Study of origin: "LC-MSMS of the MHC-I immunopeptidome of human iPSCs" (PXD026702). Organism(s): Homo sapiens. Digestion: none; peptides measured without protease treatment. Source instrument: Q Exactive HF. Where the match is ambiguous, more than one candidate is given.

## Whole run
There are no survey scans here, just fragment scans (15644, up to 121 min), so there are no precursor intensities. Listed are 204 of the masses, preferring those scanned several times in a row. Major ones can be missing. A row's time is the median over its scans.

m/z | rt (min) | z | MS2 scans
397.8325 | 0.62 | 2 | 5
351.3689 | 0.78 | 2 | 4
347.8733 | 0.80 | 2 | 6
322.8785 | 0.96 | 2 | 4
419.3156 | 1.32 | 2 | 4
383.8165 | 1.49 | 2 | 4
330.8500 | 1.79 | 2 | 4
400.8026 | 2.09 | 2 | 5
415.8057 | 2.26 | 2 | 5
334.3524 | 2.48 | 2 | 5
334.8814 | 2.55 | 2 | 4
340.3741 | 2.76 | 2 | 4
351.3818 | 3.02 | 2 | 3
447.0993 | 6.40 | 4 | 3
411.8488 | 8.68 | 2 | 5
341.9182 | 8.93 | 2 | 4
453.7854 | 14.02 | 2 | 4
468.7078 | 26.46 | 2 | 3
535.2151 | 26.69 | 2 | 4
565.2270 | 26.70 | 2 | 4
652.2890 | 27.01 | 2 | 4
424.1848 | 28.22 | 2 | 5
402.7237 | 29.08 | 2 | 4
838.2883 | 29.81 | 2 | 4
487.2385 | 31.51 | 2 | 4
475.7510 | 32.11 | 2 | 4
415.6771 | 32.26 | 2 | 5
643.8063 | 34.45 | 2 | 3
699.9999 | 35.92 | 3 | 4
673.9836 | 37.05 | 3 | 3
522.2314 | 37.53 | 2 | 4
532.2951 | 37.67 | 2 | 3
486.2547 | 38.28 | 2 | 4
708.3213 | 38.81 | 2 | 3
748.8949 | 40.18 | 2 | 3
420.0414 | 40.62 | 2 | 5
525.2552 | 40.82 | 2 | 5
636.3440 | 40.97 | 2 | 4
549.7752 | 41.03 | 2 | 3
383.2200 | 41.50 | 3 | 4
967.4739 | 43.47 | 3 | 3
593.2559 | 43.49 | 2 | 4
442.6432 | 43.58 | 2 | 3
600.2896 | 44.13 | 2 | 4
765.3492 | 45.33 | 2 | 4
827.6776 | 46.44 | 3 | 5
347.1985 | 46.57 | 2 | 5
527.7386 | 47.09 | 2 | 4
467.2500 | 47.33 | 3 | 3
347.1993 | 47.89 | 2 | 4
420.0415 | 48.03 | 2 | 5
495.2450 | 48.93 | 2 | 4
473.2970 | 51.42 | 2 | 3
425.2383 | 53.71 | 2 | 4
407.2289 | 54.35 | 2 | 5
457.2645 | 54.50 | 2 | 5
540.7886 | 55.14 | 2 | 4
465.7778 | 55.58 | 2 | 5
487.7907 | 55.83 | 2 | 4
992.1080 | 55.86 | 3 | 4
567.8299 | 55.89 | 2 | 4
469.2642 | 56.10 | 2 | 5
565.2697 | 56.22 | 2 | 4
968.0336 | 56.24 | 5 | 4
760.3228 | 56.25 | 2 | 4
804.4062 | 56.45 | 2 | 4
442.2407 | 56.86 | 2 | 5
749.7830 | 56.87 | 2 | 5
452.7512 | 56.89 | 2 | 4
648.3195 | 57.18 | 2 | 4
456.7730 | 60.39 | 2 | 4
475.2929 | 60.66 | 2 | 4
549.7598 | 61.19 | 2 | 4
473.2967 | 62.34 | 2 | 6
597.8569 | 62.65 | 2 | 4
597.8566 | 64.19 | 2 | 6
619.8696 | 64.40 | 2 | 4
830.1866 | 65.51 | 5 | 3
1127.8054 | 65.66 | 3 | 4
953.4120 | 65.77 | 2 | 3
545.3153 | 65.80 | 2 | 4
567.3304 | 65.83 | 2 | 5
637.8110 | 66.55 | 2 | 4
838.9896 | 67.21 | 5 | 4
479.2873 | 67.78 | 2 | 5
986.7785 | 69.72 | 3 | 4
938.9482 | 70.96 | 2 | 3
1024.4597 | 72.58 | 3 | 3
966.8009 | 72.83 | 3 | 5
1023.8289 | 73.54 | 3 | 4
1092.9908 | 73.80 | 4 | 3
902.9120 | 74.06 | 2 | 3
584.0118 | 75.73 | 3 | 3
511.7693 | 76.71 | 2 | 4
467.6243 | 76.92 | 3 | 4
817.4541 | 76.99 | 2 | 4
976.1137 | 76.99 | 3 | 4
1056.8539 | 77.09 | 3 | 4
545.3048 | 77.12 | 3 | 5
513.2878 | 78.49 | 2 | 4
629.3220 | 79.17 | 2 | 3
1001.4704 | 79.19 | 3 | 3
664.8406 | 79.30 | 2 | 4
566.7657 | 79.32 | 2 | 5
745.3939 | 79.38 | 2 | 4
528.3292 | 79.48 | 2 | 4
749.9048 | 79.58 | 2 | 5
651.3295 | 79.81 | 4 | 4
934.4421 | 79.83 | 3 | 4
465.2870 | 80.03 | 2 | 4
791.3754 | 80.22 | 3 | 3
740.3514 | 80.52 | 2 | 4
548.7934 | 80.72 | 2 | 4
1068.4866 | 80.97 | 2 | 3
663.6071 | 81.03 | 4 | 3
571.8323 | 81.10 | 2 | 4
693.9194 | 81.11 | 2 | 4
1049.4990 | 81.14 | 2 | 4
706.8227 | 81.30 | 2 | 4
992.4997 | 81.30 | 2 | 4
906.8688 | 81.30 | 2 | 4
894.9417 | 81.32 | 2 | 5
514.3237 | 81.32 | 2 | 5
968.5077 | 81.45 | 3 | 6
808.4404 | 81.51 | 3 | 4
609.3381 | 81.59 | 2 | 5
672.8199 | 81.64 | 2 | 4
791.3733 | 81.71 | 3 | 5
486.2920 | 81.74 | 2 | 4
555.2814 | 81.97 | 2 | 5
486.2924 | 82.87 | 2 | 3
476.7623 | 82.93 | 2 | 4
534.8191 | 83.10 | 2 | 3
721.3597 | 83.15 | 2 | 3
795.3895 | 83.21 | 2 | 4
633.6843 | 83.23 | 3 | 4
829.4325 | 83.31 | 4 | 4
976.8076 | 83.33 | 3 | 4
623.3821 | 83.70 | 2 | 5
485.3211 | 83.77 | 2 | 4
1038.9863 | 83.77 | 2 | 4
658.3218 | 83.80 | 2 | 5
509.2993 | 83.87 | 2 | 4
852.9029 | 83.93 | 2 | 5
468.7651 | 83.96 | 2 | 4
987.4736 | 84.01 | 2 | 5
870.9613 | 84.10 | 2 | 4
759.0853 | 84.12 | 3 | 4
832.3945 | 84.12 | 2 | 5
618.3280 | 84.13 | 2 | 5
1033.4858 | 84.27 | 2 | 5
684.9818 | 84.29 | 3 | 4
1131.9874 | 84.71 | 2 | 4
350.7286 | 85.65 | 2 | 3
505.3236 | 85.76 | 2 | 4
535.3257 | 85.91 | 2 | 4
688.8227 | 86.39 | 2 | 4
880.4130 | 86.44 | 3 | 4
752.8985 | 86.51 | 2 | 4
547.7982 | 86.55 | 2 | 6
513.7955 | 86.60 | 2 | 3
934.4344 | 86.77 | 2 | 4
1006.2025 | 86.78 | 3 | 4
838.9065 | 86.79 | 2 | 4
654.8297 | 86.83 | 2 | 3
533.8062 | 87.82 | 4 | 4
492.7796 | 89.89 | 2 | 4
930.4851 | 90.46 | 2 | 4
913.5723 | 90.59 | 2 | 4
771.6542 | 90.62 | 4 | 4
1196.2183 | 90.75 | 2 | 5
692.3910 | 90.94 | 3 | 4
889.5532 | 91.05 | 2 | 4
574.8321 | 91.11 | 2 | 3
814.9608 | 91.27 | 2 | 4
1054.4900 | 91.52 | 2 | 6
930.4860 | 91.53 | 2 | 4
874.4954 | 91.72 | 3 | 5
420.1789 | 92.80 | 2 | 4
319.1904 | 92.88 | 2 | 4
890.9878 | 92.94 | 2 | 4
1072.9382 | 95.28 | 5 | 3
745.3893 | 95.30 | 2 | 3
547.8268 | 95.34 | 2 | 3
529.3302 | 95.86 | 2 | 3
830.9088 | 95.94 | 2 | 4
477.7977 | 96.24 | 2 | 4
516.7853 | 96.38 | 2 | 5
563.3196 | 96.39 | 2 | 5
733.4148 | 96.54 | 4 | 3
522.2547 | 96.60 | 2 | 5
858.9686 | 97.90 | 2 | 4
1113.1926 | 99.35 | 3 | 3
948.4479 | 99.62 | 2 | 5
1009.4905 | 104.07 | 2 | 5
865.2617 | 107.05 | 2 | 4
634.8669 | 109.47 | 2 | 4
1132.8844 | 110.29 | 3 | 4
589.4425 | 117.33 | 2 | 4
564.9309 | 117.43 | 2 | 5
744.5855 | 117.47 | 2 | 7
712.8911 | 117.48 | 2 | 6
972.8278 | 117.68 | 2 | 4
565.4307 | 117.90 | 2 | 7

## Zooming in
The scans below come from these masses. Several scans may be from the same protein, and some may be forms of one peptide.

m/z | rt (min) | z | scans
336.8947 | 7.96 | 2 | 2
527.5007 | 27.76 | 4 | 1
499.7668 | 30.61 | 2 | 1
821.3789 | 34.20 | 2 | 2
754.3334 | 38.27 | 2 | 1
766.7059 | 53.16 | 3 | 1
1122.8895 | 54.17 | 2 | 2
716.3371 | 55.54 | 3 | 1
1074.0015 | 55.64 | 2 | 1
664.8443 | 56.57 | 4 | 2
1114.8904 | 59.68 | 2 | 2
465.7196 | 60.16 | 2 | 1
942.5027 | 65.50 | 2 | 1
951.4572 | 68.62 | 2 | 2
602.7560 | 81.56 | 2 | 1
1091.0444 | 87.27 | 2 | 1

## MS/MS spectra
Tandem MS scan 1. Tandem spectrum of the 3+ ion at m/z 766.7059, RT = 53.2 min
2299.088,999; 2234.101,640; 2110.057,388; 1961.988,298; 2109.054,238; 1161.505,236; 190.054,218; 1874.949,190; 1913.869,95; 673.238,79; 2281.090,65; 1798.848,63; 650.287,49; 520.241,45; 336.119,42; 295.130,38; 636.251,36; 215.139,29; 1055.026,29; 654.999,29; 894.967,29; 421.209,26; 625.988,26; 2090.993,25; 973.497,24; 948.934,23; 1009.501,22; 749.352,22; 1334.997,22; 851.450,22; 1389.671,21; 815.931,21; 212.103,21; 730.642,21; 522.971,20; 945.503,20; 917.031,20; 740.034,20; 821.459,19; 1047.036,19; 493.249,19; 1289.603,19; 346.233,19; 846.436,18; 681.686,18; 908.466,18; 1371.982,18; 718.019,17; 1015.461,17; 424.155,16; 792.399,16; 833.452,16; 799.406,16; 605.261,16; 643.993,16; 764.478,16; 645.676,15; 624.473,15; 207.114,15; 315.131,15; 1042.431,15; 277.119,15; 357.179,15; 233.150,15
Annotation: y2+ at 295.13, y5+ at 636.25, y10+ at 1161.51, y11+ at 1289.60, y18+ at 1961.99, y19+ at 2109.05, y19++ at 1055.03, b1+ at 190.05, b3+ at 424.16, b9+ at 1009.50, b17+ at 1874.95, y2-H2O+ at 277.12, b6-CH4SO+ at 605.26, b8-CH4SO+ at 846.44, b9-CH4SO+ at 945.50, y19+ M+1 at 2110.06
Best candidate: (+42.01)-M(+15.99)FSSSAKIVKPNGEKPDEFE 90%

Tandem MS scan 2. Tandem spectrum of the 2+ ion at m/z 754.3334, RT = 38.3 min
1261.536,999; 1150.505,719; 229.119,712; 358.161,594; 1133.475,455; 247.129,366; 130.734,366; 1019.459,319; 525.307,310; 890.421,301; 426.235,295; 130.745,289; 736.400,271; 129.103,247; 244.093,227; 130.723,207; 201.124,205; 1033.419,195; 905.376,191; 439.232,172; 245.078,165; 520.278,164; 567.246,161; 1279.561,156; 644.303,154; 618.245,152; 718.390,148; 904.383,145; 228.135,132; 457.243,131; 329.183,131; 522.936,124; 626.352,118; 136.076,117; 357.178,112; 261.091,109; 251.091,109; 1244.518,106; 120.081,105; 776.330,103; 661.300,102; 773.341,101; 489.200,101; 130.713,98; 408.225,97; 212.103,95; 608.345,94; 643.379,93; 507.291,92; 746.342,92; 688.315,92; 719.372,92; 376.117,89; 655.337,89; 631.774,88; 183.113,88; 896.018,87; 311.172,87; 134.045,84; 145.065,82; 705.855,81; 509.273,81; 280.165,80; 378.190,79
Annotation: y1+ at 134.05, y2+ at 247.13, y8+ at 890.42, y9+ at 1019.46, y10+ at 1150.51, y11+ at 1279.56, b2+ at 229.12, b3+ at 358.16, b4+ at 489.20, b5+ at 618.25, b6+ at 746.34, b10+ at 1133.48, b10++ at 567.25, b11+ at 1261.54, y3-H2O+ at 357.18, y11-NH3++ at 631.77, b11-NH3+ at 1244.52, a2+ at 201.12, int(QD) at 244.09, int(DE) at 245.08, int(EM) at 261.09, int(DEM) at 376.12
Best candidate: LDEMEKSGQDQLD 99%

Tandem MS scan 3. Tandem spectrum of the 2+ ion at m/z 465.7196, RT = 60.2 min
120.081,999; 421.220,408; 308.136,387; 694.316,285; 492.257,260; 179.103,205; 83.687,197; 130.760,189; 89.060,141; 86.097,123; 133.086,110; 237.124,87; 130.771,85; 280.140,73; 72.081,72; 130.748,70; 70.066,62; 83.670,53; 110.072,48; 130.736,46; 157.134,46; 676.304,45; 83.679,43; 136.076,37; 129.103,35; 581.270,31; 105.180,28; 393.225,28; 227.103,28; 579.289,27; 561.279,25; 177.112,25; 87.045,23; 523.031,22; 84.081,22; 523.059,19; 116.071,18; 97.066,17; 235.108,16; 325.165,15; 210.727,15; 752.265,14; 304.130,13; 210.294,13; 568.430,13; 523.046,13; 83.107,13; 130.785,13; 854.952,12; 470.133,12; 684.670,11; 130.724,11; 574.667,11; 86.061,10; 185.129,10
Annotation: y2+ at 237.12, b3+ at 308.14, b4+ at 421.22, b5+ at 492.26, b6+ at 579.29, b7+ at 694.32, b6-H2O+ at 561.28, b7-H2O+ at 676.30, a1+ at 86.06, a3+ at 280.14, a4+ at 393.23, int(LA-CO) at 157.13, int(LA) at 185.13, L/I immonium at 86.10, H immonium at 110.07, F immonium at 120.08
Best candidate: (+42.01)-AGHLASDFA 99%

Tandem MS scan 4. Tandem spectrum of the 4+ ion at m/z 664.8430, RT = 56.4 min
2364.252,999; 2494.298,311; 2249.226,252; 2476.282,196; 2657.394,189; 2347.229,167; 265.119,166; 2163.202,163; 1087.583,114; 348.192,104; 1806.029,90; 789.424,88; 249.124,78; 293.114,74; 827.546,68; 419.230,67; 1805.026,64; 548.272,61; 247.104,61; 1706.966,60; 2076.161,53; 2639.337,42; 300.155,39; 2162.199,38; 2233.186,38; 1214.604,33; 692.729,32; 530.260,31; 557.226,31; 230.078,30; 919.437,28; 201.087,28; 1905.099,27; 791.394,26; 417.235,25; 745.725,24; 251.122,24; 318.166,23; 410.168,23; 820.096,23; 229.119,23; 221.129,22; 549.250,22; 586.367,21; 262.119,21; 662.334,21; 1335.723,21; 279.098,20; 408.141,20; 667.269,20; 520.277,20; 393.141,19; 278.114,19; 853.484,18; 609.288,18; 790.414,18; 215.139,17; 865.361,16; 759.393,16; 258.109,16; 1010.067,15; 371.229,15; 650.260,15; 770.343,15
Annotation: y5+ at 586.37, y7+ at 827.55, y11+ at 1335.72, y14++ at 853.48, y15+ at 1805.03, y19+ at 2162.20, y20+ at 2249.23, y21+ at 2364.25, b2+ at 293.11, b3+ at 408.14, y21-NH3+ at 2347.23, y22-NH3+ at 2476.28, a2+ at 265.12, int(DL) at 229.12, y15+ M+1 at 1806.03
Best candidate: YEDSSGNVVNKKTYEDLKRQGLL 90%

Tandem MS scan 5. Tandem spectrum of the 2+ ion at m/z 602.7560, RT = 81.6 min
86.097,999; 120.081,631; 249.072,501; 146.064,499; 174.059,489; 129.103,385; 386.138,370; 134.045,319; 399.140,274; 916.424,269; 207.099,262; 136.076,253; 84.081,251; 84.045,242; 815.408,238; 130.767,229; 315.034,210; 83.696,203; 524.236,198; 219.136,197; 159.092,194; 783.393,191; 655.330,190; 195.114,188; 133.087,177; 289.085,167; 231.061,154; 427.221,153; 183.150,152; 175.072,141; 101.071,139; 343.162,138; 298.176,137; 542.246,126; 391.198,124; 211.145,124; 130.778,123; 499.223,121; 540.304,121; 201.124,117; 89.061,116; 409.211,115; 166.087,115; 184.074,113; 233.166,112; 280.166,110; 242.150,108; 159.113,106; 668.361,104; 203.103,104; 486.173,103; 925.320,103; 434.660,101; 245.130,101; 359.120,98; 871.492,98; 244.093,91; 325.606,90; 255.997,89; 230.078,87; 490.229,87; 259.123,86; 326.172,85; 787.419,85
Annotation: y1+ at 134.05, y2+ at 249.07, y8+ at 916.42, b1+ at 174.06, b2+ at 289.09, b3+ at 386.14, b4+ at 499.22, y2-H2O+ at 231.06, y3-H2O+ at 359.12, a1+ at 146.06, int(PLS-H2O) at 280.17, int(PLS) at 298.18, int(DPL) at 326.17, int(PLSE) at 427.22, int(PLSEL) at 540.30, int(PLSELQ) at 668.36, E-H2O immonium at 84.05, L/I immonium at 86.10, Q immonium at 101.07
Best candidate: (+42.01)-MDPLSELQDD 99%

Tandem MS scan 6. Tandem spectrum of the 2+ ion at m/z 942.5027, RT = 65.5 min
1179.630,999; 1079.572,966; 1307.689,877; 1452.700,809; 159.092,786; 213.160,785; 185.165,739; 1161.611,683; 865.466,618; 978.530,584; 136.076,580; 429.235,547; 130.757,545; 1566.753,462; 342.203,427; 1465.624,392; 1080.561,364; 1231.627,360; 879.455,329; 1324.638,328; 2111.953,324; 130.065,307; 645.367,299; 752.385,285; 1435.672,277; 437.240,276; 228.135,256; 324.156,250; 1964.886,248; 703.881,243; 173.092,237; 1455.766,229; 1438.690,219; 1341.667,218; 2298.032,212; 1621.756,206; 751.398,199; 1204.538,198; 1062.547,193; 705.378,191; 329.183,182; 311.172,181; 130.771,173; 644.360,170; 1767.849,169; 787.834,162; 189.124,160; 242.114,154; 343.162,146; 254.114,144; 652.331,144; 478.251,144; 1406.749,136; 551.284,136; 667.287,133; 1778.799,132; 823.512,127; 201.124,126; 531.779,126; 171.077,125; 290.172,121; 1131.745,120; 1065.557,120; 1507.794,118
Annotation: y2+ at 189.12, y3+ at 290.17, y5+ at 478.25, y7+ at 705.38, y14+ at 1455.77, b2+ at 213.16, b3+ at 342.20, b4+ at 429.24, b7+ at 752.39, b8+ at 865.47, b10+ at 1080.56, b11+ at 1179.63, b12+ at 1307.69, b13+ at 1406.75, b14+ at 1507.79, b10-H2O+ at 1062.55, b11-H2O+ at 1161.61, a2+ at 185.17, int(INT-H2O) at 311.17, int(PPE) at 324.16, int(INT) at 329.18, int(PPEI) at 437.24, int(PPEIN) at 551.28, int(PPEINT) at 652.33
Best candidate: VIESPPEINTVQVTSTAV 99%

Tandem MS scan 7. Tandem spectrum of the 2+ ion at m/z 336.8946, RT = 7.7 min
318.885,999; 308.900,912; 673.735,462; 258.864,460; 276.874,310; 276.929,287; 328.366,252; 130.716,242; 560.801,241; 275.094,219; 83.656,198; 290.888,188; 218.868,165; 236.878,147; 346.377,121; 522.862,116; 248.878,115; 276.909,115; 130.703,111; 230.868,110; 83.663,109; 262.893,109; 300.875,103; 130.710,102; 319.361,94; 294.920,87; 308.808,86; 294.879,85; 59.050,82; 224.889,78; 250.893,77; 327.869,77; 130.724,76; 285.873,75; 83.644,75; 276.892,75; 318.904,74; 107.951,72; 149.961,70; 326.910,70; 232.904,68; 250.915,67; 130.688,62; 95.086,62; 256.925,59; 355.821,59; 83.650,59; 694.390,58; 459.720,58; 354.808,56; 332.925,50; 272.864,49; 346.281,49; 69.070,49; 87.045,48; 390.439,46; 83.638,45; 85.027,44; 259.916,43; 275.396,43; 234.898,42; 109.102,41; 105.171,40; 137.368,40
Annotation: no assignments
Best candidate: no confident match

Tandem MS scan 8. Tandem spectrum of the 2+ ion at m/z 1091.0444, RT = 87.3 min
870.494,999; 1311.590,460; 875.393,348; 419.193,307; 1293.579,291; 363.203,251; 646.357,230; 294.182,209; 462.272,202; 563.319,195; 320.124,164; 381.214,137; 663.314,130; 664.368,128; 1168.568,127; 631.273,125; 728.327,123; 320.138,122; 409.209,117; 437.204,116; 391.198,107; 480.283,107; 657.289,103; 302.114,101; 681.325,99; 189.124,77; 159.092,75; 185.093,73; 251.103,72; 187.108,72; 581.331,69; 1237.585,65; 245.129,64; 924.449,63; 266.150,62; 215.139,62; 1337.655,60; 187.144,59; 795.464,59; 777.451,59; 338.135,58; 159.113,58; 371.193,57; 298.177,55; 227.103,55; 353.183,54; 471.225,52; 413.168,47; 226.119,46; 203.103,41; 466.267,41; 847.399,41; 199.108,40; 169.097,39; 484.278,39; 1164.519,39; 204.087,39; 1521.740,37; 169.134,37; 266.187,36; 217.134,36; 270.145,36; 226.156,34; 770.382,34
Annotation: y2+ at 189.12, y9+ at 870.49, b2+ at 251.10, b3+ at 338.14, b4+ at 437.20, b6+ at 681.33, b11+ at 1164.52, b12+ at 1311.59, b3-H2O+ at 320.12, b4-H2O+ at 419.19, b6-H2O+ at 663.31, b12-H2O+ at 1293.58, a4+ at 409.21, int(PPV) at 294.18, int(SSVP) at 371.19, int(PPVS) at 381.21, int(PEGE) at 413.17, int(PFPE) at 471.23, int(PPVSV) at 480.28, int(PVSVT) at 484.28, int(PPVSVT) at 581.33, int(PEGEAF) at 631.27, int(PFPEGE) at 657.29
Best candidate: YSSVPFPEGEAFPPVSVTTLG 90%

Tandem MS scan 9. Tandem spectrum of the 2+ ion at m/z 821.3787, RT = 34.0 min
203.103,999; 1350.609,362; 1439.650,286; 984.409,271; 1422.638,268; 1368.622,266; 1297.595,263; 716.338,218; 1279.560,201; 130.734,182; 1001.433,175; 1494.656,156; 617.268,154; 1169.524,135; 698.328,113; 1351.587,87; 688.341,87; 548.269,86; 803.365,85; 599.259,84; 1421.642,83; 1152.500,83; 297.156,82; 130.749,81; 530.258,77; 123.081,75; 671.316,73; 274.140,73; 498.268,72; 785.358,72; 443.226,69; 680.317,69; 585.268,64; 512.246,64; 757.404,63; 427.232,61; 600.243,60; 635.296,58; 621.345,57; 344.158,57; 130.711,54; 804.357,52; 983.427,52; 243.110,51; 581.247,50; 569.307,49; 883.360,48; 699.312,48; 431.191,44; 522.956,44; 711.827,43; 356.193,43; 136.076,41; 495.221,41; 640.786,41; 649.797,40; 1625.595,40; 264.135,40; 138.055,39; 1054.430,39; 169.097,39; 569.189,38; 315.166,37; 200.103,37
Annotation: y2+ at 203.10, y3+ at 274.14, b6+ at 785.36, b8+ at 1001.43, b10+ at 1169.52, b10++ at 585.27, b11+ at 1297.60, b12+ at 1368.62, b13+ at 1439.65, b7-NH3+ at 883.36, b8-H2O+ at 983.43, b8-NH3+ at 984.41, b10-NH3+ at 1152.50, b11-H2O+ at 1279.56, b11-NH3++ at 640.79, b12-NH3+ at 1351.59, b13-H2O+ at 1421.64, b13-NH3+ at 1422.64, b13-NH3++ at 711.83, a2+ at 264.14, int(PA) at 169.10, int(AQ) at 200.10, int(PAQ) at 297.16, Y immonium at 136.08
Best candidate: QYIQDHDTPAQAAPS 98%

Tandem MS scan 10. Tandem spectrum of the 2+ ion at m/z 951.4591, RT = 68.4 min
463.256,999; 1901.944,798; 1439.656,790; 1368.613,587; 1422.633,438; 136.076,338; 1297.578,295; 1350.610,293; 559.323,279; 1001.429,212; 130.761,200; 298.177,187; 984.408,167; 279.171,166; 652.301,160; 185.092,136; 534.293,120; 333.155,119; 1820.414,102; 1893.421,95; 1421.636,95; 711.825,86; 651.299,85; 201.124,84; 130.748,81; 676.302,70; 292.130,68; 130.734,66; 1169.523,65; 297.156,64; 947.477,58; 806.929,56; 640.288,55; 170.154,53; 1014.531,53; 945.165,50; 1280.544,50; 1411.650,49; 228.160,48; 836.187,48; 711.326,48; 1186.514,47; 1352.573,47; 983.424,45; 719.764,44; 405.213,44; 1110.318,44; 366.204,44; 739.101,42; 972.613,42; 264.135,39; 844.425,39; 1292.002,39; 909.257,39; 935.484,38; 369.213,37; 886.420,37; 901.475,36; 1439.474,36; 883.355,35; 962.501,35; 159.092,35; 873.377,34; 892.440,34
Relative to scan 9, this peptide measures about 260.16 Da heavier. The peaks in common include that scan's b8+, b10+, b11+, b12+ and b13+. Moved by the same mass: scan 9's y2+ to 463.26 (y4+ here), y3+ to 534.29 (y5+ here).
Annotation: y2+ at 279.17, y3+ at 366.20, y4+ at 463.26, y5+ at 534.29, y9+ at 901.48, b2+ at 292.13, b3+ at 405.21, b8+ at 1001.43, b10+ at 1169.52, b11+ at 1297.58, b12+ at 1368.61, b13+ at 1439.66, b7-NH3+ at 883.36, b8-H2O+ at 983.42, b8-NH3+ at 984.41, b11-H2O++ at 640.29, b12-H2O+ at 1350.61, b12-NH3++ at 676.30, b13-H2O+ at 1421.64, b13-NH3+ at 1422.63, b13-H2O++ at 711.33, b13-NH3++ at 711.83, a2+ at 264.14, int(PS) at 185.09, int(SL) at 201.12, int(PAQ) at 297.16, int(PSL) at 298.18, int(APSL) at 369.21, Y immonium at 136.08
Best candidate: QYIQDHDTPAQAAPSLF 99%

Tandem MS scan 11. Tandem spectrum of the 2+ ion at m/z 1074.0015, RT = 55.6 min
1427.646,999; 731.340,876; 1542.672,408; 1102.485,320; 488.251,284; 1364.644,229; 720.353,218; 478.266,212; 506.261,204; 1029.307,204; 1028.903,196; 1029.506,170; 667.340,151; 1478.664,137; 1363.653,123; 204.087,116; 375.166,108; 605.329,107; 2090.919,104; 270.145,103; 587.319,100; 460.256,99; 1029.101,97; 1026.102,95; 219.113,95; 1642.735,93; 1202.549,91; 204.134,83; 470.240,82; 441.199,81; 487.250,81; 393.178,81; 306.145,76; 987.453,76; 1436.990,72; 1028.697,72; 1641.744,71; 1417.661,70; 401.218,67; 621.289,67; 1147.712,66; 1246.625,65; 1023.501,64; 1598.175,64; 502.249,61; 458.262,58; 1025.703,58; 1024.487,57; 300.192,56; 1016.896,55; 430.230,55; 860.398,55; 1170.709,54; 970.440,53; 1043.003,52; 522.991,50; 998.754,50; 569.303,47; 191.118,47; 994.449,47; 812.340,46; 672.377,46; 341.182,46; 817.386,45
Annotation: y2+ at 204.13, y4+ at 430.23, y5+ at 487.25, y7+ at 731.34, y9+ at 987.45, y10+ at 1102.49, y13+ at 1427.65, y14+ at 1542.67, y15+ at 1641.74, b2+ at 219.11, b3+ at 306.15, b4+ at 393.18, b5+ at 506.26, b6+ at 605.33, b7+ at 720.35, y7-CH4SO+ at 667.34, y13-CH4SO+ at 1363.65, b4-H2O+ at 375.17, b5-H2O+ at 488.25, b6-H2O+ at 587.32, b15-H2O+ at 1642.74, a2+ at 191.12, a5+ at 478.27, int(SLV) at 300.19, int(VDPE) at 441.20
Best candidate: FASSLVDPEVDQQPM(+15.99)GPEGK 99%

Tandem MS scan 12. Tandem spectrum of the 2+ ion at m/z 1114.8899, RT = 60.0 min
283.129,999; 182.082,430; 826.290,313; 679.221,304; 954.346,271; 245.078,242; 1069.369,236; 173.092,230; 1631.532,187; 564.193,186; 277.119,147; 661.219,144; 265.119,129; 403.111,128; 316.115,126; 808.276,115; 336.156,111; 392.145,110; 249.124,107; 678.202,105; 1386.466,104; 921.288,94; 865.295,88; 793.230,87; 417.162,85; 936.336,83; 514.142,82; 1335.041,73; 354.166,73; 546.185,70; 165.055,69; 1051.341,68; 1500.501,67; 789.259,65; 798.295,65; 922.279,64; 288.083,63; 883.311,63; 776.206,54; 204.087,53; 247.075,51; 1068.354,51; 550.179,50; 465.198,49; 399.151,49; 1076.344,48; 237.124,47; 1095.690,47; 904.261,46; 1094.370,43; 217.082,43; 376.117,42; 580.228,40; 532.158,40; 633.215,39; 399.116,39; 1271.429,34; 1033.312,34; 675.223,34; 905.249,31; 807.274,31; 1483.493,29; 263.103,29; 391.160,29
Annotation: y1+ at 182.08, y2+ at 283.13, y3+ at 354.17, b2+ at 277.12, b3+ at 392.15, b5+ at 564.19, b6+ at 679.22, b7+ at 826.29, b8+ at 883.31, b9+ at 954.35, b10+ at 1069.37, b12+ at 1271.43, b13+ at 1386.47, b14+ at 1500.50, b15+ at 1631.53, y2-H2O+ at 265.12, y3-H2O+ at 336.16, y4-H2O+ at 465.20, y5-H2O+ at 580.23, b5-H2O+ at 546.19, b7-H2O+ at 808.28, b8-H2O+ at 865.30, b9-H2O+ at 936.34, a2+ at 249.12, a7+ at 798.30, int(AT) at 173.09, int(ED-CO) at 217.08, int(ED) at 245.08, int(MD) at 247.08, int(DF) at 263.10, int(DGD) at 288.08, int(DEA) at 316.12, int(MDE) at 376.12, int(DFGA) at 391.16, int(DGDD) at 403.11, int(DEAT) at 417.16
Best candidate: FEDGDDFGADSDDNMDEATY 99%

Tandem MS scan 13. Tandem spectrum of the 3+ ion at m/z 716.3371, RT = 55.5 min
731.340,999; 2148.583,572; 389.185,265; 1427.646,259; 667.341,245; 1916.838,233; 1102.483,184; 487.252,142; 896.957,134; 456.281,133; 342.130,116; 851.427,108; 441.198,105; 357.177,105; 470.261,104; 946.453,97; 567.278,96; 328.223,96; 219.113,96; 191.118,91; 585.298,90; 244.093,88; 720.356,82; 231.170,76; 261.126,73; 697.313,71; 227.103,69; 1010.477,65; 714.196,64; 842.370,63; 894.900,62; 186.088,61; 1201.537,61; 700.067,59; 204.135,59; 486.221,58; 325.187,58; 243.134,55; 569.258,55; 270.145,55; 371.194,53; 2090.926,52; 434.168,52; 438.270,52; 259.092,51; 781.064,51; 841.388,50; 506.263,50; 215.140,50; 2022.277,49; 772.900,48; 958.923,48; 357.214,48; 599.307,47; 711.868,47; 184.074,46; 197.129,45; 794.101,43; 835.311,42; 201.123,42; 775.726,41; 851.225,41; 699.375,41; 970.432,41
The same neutral mass as scan 11, at another charge and at about the same time. Shared peaks include that scan's b2+, b5+, b7+, y2+, y5+, y7+, y10+ and y13+.
Annotation: y2+ at 204.14, y5+ at 487.25, y7+ at 731.34, y10+ at 1102.48, y13+ at 1427.65, b2+ at 219.11, b5+ at 506.26, b7+ at 720.36, b9+ at 946.45, y7-CH4SO+ at 667.34, y8-H2O+ at 841.39, y8-NH3+ at 842.37, y9-NH3+ at 970.43, a2+ at 191.12, int(DPE) at 342.13, int(VDPE) at 441.20, int(PEVDQ) at 569.26, int(PEVDQQ) at 697.31
Best candidate: FASSLVDPEVDQQPM(+15.99)GPEGK 90%

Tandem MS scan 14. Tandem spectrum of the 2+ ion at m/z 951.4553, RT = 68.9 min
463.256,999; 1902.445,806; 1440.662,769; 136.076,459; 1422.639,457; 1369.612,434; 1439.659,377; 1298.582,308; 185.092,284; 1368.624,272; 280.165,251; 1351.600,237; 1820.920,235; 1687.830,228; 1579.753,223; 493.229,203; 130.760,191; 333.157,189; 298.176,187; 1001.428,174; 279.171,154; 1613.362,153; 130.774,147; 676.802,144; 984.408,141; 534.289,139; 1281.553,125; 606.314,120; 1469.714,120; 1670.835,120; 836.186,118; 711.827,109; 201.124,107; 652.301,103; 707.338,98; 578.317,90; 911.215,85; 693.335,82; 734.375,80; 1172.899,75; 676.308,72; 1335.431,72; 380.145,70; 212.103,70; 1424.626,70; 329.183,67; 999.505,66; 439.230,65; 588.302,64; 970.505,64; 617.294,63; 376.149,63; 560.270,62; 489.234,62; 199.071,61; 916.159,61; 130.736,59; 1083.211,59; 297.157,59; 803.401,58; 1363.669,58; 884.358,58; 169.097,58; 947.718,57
Same precursor as scan 10 and at about the same time. Shared peaks include that scan's b8+, b12+, b13+, y2+, y4+ and y5+.
Annotation: y2+ at 279.17, y4+ at 463.26, y5+ at 534.29, b8+ at 1001.43, b12+ at 1368.62, b13+ at 1439.66, y13-NH3++ at 676.80, b8-NH3+ at 984.41, b12-NH3+ at 1351.60, b12-NH3++ at 676.31, b13-NH3+ at 1422.64, b13-NH3++ at 711.83, int(PSL-H2O) at 280.17, int(PAQ) at 297.16, int(PSL) at 298.18, int(PAQAA) at 439.23, Y immonium at 136.08
Best candidate: QYIQDHDTPAQAAPSLF 90%

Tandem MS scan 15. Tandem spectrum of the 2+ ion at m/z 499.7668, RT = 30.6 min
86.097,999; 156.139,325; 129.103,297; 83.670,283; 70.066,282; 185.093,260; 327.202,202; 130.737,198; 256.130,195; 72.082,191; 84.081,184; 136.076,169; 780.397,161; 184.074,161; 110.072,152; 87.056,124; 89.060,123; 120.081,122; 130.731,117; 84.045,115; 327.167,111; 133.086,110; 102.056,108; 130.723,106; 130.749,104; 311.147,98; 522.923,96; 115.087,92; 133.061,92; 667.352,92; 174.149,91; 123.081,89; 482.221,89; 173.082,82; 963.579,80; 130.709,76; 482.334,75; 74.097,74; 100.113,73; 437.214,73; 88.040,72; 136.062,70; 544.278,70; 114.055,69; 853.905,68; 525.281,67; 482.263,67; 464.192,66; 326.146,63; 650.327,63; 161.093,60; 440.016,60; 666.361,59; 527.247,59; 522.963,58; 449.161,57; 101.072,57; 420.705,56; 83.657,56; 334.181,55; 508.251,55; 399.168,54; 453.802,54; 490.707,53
Annotation: y5+ at 544.28, b1+ at 114.06, b2+ at 185.09, b3+ at 256.13, b4+ at 327.17, b7+ at 666.36, b8+ at 780.40, y1-H2O+ at 88.04, y5-NH3+ at 527.25, int(PNN) at 326.15, P immonium at 70.07, K-NH3 immonium at 84.08, L/I immonium at 86.10, N immonium at 87.06
Best candidate: (+42.01)-AAAAKPNNLS 99%

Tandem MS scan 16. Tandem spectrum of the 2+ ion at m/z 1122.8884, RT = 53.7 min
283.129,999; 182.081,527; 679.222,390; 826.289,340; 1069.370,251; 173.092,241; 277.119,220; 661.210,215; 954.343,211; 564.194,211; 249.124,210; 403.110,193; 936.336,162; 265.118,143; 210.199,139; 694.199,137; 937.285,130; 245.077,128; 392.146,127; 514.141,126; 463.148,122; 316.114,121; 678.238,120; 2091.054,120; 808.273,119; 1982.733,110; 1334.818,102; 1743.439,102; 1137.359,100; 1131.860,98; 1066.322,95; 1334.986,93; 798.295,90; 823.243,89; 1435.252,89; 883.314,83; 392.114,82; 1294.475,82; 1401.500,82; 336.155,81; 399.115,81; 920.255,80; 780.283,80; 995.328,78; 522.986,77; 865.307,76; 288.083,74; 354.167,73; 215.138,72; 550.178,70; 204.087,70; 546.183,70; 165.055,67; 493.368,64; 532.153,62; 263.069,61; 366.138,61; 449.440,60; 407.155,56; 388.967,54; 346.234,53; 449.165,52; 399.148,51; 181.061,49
Compared with scan 12, this peptide measures about 16.00 Da heavier. The peaks in common include scan 12's b6+, b7+, b8+, b9+, b10+, y1+, y2+ and y3+.
Annotation: y1+ at 182.08, y2+ at 283.13, y3+ at 354.17, b2+ at 277.12, b3+ at 392.15, b4+ at 449.17, b5+ at 564.19, b6+ at 679.22, b7+ at 826.29, b8+ at 883.31, b9+ at 954.34, b10+ at 1069.37, y2-H2O+ at 265.12, y3-H2O+ at 336.16, b5-H2O+ at 546.18, b6-H2O+ at 661.21, b7-H2O+ at 808.27, b8-H2O+ at 865.31, b9-H2O+ at 936.34, a2+ at 249.12, a7+ at 798.30, int(AT) at 173.09, int(ED) at 245.08, int(M(+15.99)D) at 263.07, int(DGD) at 288.08, int(DEA) at 316.11, int(M(+15.99)DE) at 392.11, int(DGDD) at 403.11, int(M(+15.99)DEA) at 463.15
Best candidate: FEDGDDFGADSDDNM(+15.99)DEATY 99%

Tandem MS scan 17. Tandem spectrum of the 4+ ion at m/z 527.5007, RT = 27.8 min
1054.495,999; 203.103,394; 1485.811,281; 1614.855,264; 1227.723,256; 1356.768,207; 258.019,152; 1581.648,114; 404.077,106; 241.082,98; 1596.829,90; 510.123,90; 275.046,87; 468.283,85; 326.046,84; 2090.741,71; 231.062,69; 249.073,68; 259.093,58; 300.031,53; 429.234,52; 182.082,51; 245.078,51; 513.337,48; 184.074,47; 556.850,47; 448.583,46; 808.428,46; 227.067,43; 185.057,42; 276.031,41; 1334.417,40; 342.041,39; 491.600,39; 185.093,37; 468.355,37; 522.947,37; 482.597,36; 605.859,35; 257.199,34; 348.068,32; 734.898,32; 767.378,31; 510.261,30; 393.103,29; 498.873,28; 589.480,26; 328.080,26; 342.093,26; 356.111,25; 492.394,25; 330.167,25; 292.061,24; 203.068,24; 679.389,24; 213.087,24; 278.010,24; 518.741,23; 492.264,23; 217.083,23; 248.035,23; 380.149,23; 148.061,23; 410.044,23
Annotation: y2+ at 249.07, b2+ at 257.20, b8++ at 513.34, b9++ at 556.85, b10+ at 1227.72, b11+ at 1356.77, b12+ at 1485.81, b13+ at 1614.86, y2-H2O+ at 231.06, b10-NH3++ at 605.86, b12-NH3++ at 734.90
Best candidate: KKHKKYVISDEEEEDDD 99%

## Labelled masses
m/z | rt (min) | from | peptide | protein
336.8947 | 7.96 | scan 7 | unassigned | -
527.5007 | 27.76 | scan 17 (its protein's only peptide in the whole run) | KKHKKYVISDEEEEDDD | LEO1 (rests on one peptide)
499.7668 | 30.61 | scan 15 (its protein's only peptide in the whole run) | (+42.01)-AAAAKPNNLS | SORD (rests on one peptide)
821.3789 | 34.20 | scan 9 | QYIQDHDTPAQAAPS | HS1BP3
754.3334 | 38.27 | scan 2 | LDEMEKSGQDQLD | CEP131
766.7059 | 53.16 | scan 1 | (+42.01)-M(+15.99)FSSSAKIVKPNGEKPDEFE | RPS7
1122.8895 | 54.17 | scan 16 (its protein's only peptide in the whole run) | FEDGDDFGADSDDNM(+15.99)DEATY | POLR3G (rests on one peptide)
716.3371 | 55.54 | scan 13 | FASSLVDPEVDQQPM(+15.99)GPEGK | PATZ1
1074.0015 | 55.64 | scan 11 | FASSLVDPEVDQQPM(+15.99)GPEGK | PATZ1
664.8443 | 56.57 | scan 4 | YEDSSGNVVNKKTYEDLKRQGLL | SF3A3
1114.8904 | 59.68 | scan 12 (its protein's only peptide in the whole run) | FEDGDDFGADSDDNMDEATY | POLR3G (rests on one peptide)
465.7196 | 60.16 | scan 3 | (+42.01)-AGHLASDFA | POU5F1 (or a close relative)
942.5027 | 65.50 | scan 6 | VIESPPEINTVQVTSTAV | CSN3 of Bos taurus, a contaminant
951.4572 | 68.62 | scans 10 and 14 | QYIQDHDTPAQAAPSLF | HS1BP3
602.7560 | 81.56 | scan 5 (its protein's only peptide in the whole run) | (+42.01)-MDPLSELQDD | ARHGAP1 (rests on one peptide)
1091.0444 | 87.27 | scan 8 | YSSVPFPEGEAFPPVSVTTLG | POU5F1

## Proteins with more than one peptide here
- Scans 3 and 8: 2 peptides of POU domain, class 5, transcription factor 1 (POU5F1, Q01860). These scans cover residues 2-10 and 334-354 of its 360 residues. 1 of the peptides could also come from a close relative.
- Scans 9, 10 and 14: 2 peptides of HCLS1-binding protein 3 (HS1BP3, Q53T59). These scans cover residues 376-392 of its 392 residues.